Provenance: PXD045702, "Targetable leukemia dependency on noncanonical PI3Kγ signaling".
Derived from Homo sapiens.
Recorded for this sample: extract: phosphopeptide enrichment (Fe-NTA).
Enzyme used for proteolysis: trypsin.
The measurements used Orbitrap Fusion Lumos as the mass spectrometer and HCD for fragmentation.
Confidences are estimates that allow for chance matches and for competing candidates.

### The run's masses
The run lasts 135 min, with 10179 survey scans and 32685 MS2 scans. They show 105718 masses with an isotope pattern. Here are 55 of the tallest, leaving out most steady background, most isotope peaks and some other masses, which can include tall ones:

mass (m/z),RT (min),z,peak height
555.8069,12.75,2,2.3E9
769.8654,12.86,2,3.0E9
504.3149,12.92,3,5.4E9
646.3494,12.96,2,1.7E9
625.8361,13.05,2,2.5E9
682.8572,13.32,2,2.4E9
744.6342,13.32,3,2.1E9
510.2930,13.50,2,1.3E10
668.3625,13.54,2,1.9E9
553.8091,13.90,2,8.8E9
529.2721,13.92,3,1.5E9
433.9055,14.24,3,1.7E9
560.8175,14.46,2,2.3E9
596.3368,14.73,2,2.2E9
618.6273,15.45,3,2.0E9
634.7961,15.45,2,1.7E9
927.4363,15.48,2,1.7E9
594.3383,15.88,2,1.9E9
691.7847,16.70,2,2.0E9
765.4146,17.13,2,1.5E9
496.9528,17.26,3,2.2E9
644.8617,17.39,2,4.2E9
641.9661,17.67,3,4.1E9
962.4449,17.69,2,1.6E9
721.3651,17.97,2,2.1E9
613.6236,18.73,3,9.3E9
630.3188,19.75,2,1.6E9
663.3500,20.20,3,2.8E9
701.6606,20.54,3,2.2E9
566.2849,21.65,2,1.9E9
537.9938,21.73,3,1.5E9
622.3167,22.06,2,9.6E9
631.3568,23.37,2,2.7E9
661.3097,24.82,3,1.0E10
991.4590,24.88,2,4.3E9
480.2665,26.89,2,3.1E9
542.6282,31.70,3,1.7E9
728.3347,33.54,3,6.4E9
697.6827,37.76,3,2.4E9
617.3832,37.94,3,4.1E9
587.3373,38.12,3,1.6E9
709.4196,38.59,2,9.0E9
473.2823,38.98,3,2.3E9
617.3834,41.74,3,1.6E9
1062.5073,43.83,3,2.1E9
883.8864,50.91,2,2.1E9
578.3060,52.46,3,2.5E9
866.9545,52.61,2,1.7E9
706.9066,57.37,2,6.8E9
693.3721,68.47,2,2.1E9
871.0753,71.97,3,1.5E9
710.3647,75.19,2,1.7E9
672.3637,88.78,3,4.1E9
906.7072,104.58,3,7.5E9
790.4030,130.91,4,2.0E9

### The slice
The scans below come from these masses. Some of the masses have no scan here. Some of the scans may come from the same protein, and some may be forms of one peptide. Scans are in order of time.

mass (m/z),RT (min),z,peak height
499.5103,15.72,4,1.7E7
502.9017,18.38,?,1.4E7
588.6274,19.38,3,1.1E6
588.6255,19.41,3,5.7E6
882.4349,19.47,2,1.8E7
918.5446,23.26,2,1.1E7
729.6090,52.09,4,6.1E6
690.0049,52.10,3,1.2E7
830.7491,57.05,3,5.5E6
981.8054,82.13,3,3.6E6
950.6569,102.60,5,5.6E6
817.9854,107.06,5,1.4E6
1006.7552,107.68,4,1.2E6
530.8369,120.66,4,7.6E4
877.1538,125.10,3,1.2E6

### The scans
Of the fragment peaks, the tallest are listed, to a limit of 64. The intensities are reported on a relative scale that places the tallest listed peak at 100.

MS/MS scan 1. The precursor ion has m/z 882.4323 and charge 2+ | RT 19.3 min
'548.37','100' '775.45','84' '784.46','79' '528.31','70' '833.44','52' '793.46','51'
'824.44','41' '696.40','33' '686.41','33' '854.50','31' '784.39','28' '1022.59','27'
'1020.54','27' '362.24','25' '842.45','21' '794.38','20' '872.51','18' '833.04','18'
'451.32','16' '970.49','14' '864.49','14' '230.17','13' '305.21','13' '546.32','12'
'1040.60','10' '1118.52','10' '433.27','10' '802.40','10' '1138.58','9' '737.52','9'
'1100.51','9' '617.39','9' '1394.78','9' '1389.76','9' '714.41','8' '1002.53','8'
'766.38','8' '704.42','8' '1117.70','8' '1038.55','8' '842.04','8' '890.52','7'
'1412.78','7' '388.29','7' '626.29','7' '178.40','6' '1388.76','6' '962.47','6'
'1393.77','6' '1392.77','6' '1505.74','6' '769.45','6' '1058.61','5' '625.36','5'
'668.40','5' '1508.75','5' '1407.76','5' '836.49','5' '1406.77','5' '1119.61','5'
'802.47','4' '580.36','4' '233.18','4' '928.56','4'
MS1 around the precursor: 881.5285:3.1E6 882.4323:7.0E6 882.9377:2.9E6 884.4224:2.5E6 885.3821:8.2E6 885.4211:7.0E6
Sequences that fit:
  (+304.21)-GPS(+79.97)PAPASS(+79.97)PK(+304.21), 95%
Protein: Splicing factor, arginine/serine-rich 19 (SCAF1, Q9H7N4)
Annotation: 451.32: y1 | 548.37: y2 | 802.40: y4 | 970.49: y6 | 1138.58: y8 | 362.24: b1 | 626.29: b3 | 794.38: b5 | 962.47: b7 | 617.39: y3-H3PO4 | 704.42: y4-H3PO4 | 784.39: y4-H2O | 872.51: y6-H3PO4 | 1040.60: y8-H3PO4 | 528.31: b3-H3PO4 | 625.36: b4-H3PO4 | 696.40: b5-H3PO4 | 864.49: b7-H3PO4 | 1118.52: b9-H3PO4 | 766.38: a5 | 833.44: parent-H3PO4++ | 305.21: intact tag

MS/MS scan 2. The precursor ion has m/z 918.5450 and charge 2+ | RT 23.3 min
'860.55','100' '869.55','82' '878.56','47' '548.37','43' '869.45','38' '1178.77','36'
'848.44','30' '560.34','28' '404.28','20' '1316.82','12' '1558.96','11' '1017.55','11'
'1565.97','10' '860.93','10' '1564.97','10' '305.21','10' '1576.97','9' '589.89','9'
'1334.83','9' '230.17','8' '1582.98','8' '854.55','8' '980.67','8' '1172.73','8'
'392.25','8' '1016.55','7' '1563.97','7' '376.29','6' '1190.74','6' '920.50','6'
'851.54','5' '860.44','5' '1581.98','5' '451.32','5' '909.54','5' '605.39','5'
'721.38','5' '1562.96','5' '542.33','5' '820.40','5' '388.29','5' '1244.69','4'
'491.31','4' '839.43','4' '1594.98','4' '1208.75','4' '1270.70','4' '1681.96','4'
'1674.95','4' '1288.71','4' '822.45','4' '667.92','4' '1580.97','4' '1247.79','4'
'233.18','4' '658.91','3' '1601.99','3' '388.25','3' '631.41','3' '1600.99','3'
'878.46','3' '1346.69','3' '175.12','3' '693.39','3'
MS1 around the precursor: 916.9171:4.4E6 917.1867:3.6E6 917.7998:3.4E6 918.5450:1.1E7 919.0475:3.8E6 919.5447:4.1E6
Sequences that fit:
  (+304.21)-VSS(+79.97)PTK(+304.21)PK(+304.21), 99%
Protein: General transcription factor 3C polypeptide 2 (GTF3C2, Q8WUA4)
Annotation: 451.32: y1 | 548.37: y2 | 980.67: y3 | 1178.77: y5 | 589.89: y5++ | 404.28: b1 | 491.31: b2 | 1288.71: b6 | 693.39: b7++ | 1247.79: y6-H3PO4 | 1334.83: y7-H3PO4 | 667.92: y7-H3PO4++ | 560.34: b3-H3PO4 | 1190.74: b6-H3PO4 | 1270.70: b6-H2O | 376.29: a1 | 869.55: parent-H3PO4++ | 909.54: parent-H2O++ | 631.41: PTK(+304.21) internal | 305.21: intact tag

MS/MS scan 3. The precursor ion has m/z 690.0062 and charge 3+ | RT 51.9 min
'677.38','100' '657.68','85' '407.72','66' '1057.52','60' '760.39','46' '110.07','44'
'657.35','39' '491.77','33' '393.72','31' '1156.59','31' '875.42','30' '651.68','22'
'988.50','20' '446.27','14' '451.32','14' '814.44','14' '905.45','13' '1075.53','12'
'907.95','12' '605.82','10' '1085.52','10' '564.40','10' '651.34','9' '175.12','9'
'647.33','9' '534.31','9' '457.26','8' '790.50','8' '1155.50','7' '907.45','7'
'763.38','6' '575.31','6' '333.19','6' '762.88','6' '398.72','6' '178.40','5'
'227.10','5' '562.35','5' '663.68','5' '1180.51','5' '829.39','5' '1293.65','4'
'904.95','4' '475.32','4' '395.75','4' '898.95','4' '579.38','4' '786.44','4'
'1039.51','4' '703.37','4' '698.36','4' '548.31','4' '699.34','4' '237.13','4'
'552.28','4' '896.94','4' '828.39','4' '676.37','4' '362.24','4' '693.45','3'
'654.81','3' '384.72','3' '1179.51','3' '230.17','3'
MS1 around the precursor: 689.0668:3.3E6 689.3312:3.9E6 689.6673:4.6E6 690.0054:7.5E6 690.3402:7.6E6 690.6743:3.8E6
Sequences that fit:
  (+304.21)-GLSDHVS(+79.97)LDGQELGTR, 99%
Protein: SH3 domain-binding protein 5-like (SH3BP5L, Q7L8J4)
Annotation: 175.12: y1 | 333.19: y3 | 446.27: y4 | 575.31: y5 | 703.37: y6 | 760.39: y7 | 875.42: y8 | 988.50: y9 | 1155.50: y10 | 362.24: b1 | 475.32: b2 | 562.35: b3 | 677.38: b4 | 814.44: b5 | 407.72: b5++ | 457.26: b6++ | 654.81: b9++ | 1057.52: y10-H3PO4 | 1156.59: y11-H3PO4 | 1293.65: y12-H3PO4 | 647.33: y12-H3PO4++ | 398.72: b5-H2O++ | 491.77: b7-H3PO4++ | 548.31: b8-H3PO4++ | 605.82: b9-H3PO4++ | 698.36: b11-H3PO4++ | 762.88: b12-H3PO4++ | 786.44: a5 | 657.35: parent-H3PO4+++ | 237.13: HV internal | 110.07: imm H | 657.68: parent-H3PO4+++ M+1 | 763.38: b12-H3PO4++ M+1

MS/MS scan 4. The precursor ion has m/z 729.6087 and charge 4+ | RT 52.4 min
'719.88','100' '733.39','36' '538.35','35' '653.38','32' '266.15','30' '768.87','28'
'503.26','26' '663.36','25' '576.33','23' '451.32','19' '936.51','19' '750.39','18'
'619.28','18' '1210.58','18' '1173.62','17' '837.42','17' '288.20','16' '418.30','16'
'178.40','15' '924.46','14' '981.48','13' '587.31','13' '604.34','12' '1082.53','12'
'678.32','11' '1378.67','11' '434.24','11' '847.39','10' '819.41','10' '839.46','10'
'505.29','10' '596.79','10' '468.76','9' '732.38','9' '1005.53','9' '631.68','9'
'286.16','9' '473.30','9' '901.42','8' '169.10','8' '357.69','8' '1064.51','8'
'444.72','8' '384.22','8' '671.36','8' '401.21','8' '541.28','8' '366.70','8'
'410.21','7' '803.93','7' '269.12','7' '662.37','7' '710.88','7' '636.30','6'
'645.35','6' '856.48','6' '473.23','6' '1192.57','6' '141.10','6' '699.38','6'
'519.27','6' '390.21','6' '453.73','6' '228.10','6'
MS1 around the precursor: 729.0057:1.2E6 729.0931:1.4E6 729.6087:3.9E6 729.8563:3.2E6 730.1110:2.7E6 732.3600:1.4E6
Sequences that fit:
  (+304.21)-EAASSSSGTQPAPPAPAS(+79.97)PWDSK(+304.21) selected as M+1, 99%
Protein: Splicing factor, arginine/serine-rich 19 (SCAF1, Q9H7N4)
Annotation: 451.32: y1 | 538.35: y2 | 653.38: y3 | 839.46: y4 | 936.51: y5 | 468.76: y5++ | 636.30: y8++ | 768.87: y11++ | 505.29: b2 | 576.33: b3 | 663.36: b4 | 750.39: b5 | 837.42: b6 | 924.46: b7 | 981.48: b8 | 1082.53: b9 | 1210.58: b10 | 1378.67: b12 | 1005.53: y6-H3PO4 | 503.26: y6-H3PO4++ | 1173.62: y8-H3PO4 | 587.31: y8-H3PO4++ | 671.36: y10-H3PO4++ | 719.88: y11-H3PO4++ | 803.93: y13-H3PO4++ | 645.35: b4-H2O | 732.38: b5-H2O | 819.41: b6-H2O | 1064.51: b9-H2O | 1192.57: b10-H2O | 141.10: PA-CO internal | 169.10: PA internal | 266.15: PAP internal | 434.24: PAPPA internal | 733.39: b5-H2O M+1

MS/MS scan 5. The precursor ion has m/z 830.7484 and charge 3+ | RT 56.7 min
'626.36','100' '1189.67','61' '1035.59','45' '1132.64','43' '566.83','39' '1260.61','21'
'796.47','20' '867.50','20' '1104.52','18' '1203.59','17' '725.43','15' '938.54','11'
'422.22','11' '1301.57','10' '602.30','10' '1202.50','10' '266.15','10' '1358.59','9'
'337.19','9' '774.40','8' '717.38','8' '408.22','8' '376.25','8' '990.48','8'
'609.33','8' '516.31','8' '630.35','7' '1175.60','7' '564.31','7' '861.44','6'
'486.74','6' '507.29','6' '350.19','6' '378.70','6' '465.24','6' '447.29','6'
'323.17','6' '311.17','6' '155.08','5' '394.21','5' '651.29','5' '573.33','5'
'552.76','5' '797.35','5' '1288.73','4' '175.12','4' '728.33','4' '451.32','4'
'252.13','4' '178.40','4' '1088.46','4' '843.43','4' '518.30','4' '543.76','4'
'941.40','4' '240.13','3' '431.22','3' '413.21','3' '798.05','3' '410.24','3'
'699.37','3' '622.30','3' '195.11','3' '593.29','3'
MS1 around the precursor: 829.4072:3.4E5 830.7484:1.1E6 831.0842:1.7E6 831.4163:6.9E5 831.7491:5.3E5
Sequences that fit:
  (+304.21)-AAS(+79.97)GGSGSENVGPPAAAVPGPLSR, 99%
Protein: Isoform 2 of Serine/threonine-protein kinase TAO2 (TAOK2, Q9UL54-2)
Annotation: 175.12: y1 | 626.36: y6 | 725.43: y7 | 796.47: y8 | 867.50: y9 | 938.54: y10 | 1035.59: y11 | 518.30: y11++ | 1132.64: y12 | 566.83: y12++ | 1189.67: y13 | 1288.73: y14 | 376.25: b1 | 447.29: b2 | 728.33: b5 | 1088.46: b9 | 1202.50: b10 | 1301.57: b11 | 1358.59: b12 | 609.33: y6-NH3 | 516.31: b3-H3PO4 | 573.33: b4-H3PO4 | 630.35: b5-H3PO4 | 717.38: b6-H3PO4 | 797.35: b6-H2O | 774.40: b7-H3PO4 | 861.44: b8-H3PO4 | 941.40: b8-H2O | 990.48: b9-H3PO4 | 1104.52: b10-H3PO4 | 1203.59: b11-H3PO4 | 1260.61: b12-H3PO4 | 155.08: GP internal | 195.11: PP internal | 240.13: PAA internal | 252.13: GPP internal | 266.15: PPA internal | 311.17: PAAA internal | 323.17: GPPA internal | 337.19: PPAA internal | 408.22: PPAAA internal | 410.24: PAAAV internal | 507.29: PPAAAV internal

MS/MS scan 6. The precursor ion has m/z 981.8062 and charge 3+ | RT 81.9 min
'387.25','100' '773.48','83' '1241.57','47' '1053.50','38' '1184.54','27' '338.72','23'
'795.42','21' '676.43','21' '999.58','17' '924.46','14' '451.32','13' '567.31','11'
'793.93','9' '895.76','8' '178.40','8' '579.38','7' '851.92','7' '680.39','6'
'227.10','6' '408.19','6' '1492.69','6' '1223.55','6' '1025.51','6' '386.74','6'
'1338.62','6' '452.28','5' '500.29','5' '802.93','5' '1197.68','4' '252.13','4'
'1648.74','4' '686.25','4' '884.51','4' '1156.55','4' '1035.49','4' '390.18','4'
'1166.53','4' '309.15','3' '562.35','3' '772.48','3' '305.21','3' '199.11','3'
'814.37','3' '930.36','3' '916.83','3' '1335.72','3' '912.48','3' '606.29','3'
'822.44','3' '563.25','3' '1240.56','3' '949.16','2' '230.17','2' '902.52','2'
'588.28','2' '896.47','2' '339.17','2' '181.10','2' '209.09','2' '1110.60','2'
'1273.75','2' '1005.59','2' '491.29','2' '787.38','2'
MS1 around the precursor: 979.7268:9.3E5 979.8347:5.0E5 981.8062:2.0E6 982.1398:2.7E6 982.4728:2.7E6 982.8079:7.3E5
Sequences that fit:
  (+304.21)-FDLDEEMGPPGSS(+79.97)PTPEPPQK(+304.21), 80%
  (+304.21)-FDLDEEMGPPGS(+79.97)SPTPEPPQK(+304.21), 15%
Protein: Endonuclease 8-like 2 (NEIL2, Q969S2)
Annotation (first sequence): 451.32: y1 | 579.38: y2 | 676.43: y3 | 338.72: y3++ | 773.48: y4 | 387.25: y4++ | 902.52: y5 | 999.58: y6 | 500.29: y6++ | 1197.68: y8 | 851.92: y13++ | 452.28: b1 | 567.31: b2 | 680.39: b3 | 795.42: b4 | 924.46: b5 | 1053.50: b6 | 1184.54: b7 | 1241.57: b8 | 1338.62: b9 | 1492.69: b11 | 562.35: y2-NH3 | 884.51: y5-H2O | 491.29: y6-H2O++ | 802.93: y13-H3PO4++ | 1035.49: b6-H2O | 1166.53: b7-H2O | 1223.55: b8-H2O | 1648.74: b13-H3PO4 | 896.47: a5 | 1025.51: a6 | 1156.55: a7 | 181.10: PT-H2O internal | 199.11: PT internal | 209.09: PE-H2O internal | 227.10: PE internal | 252.13: GPP internal | 309.15: GPPG internal | 339.17: PPGS internal | 305.21: intact tag

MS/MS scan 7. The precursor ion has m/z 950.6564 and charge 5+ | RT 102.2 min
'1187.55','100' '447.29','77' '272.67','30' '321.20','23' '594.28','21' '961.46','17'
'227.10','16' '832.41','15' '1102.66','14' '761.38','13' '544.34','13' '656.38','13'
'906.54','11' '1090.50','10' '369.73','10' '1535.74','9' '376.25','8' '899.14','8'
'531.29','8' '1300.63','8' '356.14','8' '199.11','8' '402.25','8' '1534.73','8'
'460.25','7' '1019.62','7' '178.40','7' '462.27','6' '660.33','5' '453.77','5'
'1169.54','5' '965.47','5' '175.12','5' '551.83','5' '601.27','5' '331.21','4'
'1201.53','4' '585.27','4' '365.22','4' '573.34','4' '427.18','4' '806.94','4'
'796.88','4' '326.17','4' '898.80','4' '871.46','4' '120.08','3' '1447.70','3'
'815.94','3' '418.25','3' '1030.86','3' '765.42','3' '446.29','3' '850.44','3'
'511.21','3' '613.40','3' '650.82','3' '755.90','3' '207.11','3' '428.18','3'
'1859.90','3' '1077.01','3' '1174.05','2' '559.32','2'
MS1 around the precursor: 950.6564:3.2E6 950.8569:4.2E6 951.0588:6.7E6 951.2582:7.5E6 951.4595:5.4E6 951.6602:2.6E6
Sequences that fit:
  (+304.21)-AAPPPPALT(+79.97)PDSQTVDSSC(+57.02)K(+304.21)T(+79.97)PEVSFLPEEATEEAGVR, 40%
  (+304.21)-AAPPPPALT(+79.97)PDSQTVDS(+79.97)SC(+57.02)K(+304.21)TPEVSFLPEEATEEAGVR, 25%
  (+304.21)-AAPPPPALT(+79.97)PDSQTVDSS(+79.97)C(+57.02)K(+304.21)TPEVSFLPEEATEEAGVR, 25%
Protein: Splicing factor, arginine/serine-rich 19 (SCAF1, Q9H7N4)
Annotation (first sequence): 175.12: y1 | 331.21: y3 | 402.25: y4 | 531.29: y5 | 660.33: y6 | 761.38: y7 | 832.41: y8 | 961.46: y9 | 1090.50: y10 | 1187.55: y11 | 594.28: y11++ | 1300.63: y12 | 650.82: y12++ | 1447.70: y13 | 1534.73: y14 | 1859.90: y17 | 376.25: b1 | 447.29: b2 | 544.34: b3 | 906.54: b7 | 1019.62: b8 | 1169.54: y11-H2O | 585.27: y11-H2O++ | 1102.66: b9-H3PO4 | 199.11: PE-CO internal | 227.10: PE internal | 326.17: PEV internal | 356.14: PEE internal | 427.18: PEEA internal | 428.18: PDSQ internal | 460.25: PPPPA internal | 573.34: PPPPAL internal | 120.08: imm F | 1535.74: y14 M+1

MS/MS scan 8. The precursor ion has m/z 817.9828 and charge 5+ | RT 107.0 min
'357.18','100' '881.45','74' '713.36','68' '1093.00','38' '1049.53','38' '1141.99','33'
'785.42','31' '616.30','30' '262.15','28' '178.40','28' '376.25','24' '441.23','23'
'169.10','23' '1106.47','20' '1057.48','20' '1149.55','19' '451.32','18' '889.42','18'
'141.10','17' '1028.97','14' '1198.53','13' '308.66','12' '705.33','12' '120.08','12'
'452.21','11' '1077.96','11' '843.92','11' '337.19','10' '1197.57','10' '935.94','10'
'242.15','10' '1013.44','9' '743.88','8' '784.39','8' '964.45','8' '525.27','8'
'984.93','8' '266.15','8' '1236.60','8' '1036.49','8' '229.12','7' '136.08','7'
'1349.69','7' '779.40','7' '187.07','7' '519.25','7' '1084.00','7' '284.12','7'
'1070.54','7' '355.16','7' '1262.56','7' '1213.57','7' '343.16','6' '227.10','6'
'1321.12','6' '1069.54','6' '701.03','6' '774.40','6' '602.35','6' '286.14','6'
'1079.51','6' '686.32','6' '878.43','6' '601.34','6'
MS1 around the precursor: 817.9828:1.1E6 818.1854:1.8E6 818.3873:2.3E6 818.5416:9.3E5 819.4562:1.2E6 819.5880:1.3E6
Sequences that fit:
  (+304.21)-APEGDDFLSLHAES(+79.97)DGEGALQVDLGEPAPAPPAADSR, 99%
Protein: Splicing factor, arginine/serine-rich 19 (SCAF1, Q9H7N4)
Annotation: 262.15: y2 | 519.25: y5 | 616.30: y6 | 308.66: y6++ | 713.36: y7 | 357.18: y7++ | 784.39: y8 | 881.45: y9 | 441.23: y9++ | 1049.53: y11 | 525.27: y11++ | 376.25: b1 | 602.35: b3 | 774.40: b5 | 889.42: b6 | 1036.49: b7 | 1236.60: b9 | 1349.69: b10 | 743.88: b11++ | 779.40: b12++ | 843.92: b13++ | 984.93: b15++ | 1013.44: b16++ | 1077.96: b17++ | 1106.47: b18++ | 1141.99: b19++ | 1198.53: b20++ | 1262.56: b21++ | 878.43: b14-H3PO4++ | 935.94: b15-H3PO4++ | 964.45: b16-H3PO4++ | 1028.97: b17-H3PO4++ | 1057.48: b18-H3PO4++ | 1093.00: b19-H3PO4++ | 1149.55: b20-H3PO4++ | 1213.57: b21-H3PO4++ | 141.10: PA-CO internal | 169.10: PA internal | 187.07: EG internal | 227.10: PE internal | 229.12: DL internal | 242.15: LQ internal | 266.15: PAP internal | 284.12: PEG internal | 286.14: DLG internal | 337.19: PAPA internal | 343.16: QVD internal | 355.16: GEPA internal | 452.21: PPAAD internal | 120.08: imm F

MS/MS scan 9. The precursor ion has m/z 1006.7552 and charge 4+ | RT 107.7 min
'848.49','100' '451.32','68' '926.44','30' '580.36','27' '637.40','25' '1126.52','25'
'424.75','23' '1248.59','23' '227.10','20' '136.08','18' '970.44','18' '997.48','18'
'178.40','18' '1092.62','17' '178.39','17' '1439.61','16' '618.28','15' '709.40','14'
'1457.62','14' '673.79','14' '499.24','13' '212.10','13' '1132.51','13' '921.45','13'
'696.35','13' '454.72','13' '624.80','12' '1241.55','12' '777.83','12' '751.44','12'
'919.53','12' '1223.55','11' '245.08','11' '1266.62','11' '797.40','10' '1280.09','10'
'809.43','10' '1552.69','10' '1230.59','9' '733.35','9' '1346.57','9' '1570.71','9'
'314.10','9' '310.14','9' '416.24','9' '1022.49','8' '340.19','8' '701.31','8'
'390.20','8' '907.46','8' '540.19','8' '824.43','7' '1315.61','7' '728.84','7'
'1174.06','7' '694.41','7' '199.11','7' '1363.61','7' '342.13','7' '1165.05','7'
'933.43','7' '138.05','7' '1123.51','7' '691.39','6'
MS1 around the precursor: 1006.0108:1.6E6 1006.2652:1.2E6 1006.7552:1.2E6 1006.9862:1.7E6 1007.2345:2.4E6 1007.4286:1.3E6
Sequences that fit: unidentified

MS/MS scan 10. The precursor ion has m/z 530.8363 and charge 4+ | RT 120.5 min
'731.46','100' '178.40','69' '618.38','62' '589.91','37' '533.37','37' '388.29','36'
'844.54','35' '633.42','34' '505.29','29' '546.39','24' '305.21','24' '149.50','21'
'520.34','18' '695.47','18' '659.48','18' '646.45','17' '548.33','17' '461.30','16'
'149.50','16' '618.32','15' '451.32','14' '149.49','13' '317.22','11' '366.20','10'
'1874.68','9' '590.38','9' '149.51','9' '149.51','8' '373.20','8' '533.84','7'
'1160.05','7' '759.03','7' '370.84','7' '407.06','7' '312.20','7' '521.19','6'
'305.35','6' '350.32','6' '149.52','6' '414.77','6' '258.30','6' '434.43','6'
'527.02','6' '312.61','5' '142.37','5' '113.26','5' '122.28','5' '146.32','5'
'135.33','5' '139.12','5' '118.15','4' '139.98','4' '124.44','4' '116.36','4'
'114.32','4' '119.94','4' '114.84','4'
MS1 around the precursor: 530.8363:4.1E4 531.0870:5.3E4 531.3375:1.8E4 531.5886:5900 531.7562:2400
Sequences that fit:
  (+304.21)-AELLLLK(+304.21)LS(+79.97)K(+304.21), 99%
Protein: General transcription factor 3C polypeptide 2 (GTF3C2, Q8WUA4)
Annotation: 451.32: y1 | 618.32: y2 | 366.20: y3++ | 505.29: b2 | 618.38: b3 | 731.46: b4 | 844.54: b5 | 695.47: b7++ | 520.34: y2-H3PO4 | 633.42: y3-H3PO4 | 317.22: y3-H3PO4++ | 533.37: y4-H3PO4++ | 589.91: y5-H3PO4++ | 646.45: y6-H3PO4++ | 590.38: a3 | 546.39: LK(+304.21) internal | 659.48: LLK(+304.21) internal | 305.21: intact tag

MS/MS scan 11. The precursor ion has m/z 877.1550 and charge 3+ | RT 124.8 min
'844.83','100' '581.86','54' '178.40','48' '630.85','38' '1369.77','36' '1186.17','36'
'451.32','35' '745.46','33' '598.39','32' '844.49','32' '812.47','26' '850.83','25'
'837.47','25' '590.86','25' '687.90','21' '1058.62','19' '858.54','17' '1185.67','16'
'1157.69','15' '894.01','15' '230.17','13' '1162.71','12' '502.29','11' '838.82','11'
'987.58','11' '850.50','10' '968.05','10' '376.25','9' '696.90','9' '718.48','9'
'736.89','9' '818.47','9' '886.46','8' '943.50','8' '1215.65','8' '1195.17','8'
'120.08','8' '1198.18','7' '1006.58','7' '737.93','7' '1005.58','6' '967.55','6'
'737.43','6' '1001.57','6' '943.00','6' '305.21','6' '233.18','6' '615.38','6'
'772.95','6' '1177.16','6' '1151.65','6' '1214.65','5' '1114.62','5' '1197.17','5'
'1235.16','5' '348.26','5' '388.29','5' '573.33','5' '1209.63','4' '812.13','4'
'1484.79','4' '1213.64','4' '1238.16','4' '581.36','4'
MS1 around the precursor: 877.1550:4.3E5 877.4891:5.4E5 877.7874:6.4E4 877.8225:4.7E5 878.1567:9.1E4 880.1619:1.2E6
Sequences that fit:
  (+304.21)-AGS(+79.97)LK(+304.21)DPDVAELFFK(+304.21), 99%
Protein: Isoform 2 of Serine/threonine-protein kinase TAO2 (TAOK2, Q9UL54-2) (or a close relative)
Annotation: 451.32: y1 | 598.39: y2 | 745.46: y3 | 858.54: y4 | 987.58: y5 | 1058.62: y6 | 1157.69: y7 | 1369.77: y9 | 1484.79: y10 | 376.25: b1 | 573.33: b5++ | 630.85: b6++ | 736.89: b8++ | 886.46: b11++ | 943.00: b12++ | 581.36: y2-NH3 | 1006.58: y12-H2O++ | 502.29: b3-H3PO4 | 615.38: b4-H3PO4 | 1162.71: b6-H3PO4 | 581.86: b6-H3PO4++ | 687.90: b8-H3PO4++ | 737.43: b9-H3PO4++ | 772.95: b10-H3PO4++ | 837.47: b11-H3PO4++ | 894.01: b12-H3PO4++ | 967.55: b13-H3PO4++ | 348.26: a1 | 844.49: parent-H3PO4+++ | 120.08: imm F | 305.21: intact tag | 737.93: b9-H3PO4++ M+1 | 943.50: b12++ M+1 | 968.05: b13-H3PO4++ M+1

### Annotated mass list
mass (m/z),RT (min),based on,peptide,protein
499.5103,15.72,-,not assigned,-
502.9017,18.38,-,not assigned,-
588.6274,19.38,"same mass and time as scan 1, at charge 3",(+304.21)-GPS(+79.97)PAPASS(+79.97)PK(+304.21),SCAF1
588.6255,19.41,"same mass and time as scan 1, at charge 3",(+304.21)-GPS(+79.97)PAPASS(+79.97)PK(+304.21),SCAF1
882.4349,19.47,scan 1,(+304.21)-GPS(+79.97)PAPASS(+79.97)PK(+304.21),SCAF1
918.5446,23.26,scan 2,(+304.21)-VSS(+79.97)PTK(+304.21)PK(+304.21),GTF3C2
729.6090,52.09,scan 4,(+304.21)-EAASSSSGTQPAPPAPAS(+79.97)PWDSK(+304.21) selected as M+1,SCAF1
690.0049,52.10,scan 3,(+304.21)-GLSDHVS(+79.97)LDGQELGTR,SH3BP5L
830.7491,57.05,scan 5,(+304.21)-AAS(+79.97)GGSGSENVGPPAAAVPGPLSR,TAOK2
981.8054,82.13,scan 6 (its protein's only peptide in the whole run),(+304.21)-FDLDEEMGPPGSS(+79.97)PTPEPPQK(+304.21) (site uncertain),NEIL2 (rests on one peptide)
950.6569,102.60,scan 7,(+304.21)-AAPPPPALT(+79.97)PDSQTVDSSC(+57.02)K(+304.21)T(+79.97)PEVSFLPEEATEEAGVR (site uncertain),SCAF1
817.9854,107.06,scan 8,(+304.21)-APEGDDFLSLHAES(+79.97)DGEGALQVDLGEPAPAPPAADSR,SCAF1
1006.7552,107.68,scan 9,not assigned,-
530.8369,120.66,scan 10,(+304.21)-AELLLLK(+304.21)LS(+79.97)K(+304.21),GTF3C2
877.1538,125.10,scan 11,(+304.21)-AGS(+79.97)LK(+304.21)DPDVAELFFK(+304.21),TAOK2 (or a close relative)

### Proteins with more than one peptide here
- Scans 1, 4, 7 and 8: 4 peptides of Splicing factor, arginine/serine-rich 19 (SCAF1, Q9H7N4). These scans cover residues 440-476, 531-553, 717-727 and 981-1018 of its 1312 residues.
- Scans 2 and 10: 2 peptides of General transcription factor 3C polypeptide 2 (GTF3C2, Q8WUA4). These scans cover residues 149-158 and 218-225 of its 911 residues.
- Scans 5 and 11: 2 peptides of Isoform 2 of Serine/threonine-protein kinase TAO2 (TAOK2, Q9UL54-2). These scans cover residues 7-21 and 1009-1032 of its 1049 residues. 1 of the peptides could also come from a close relative.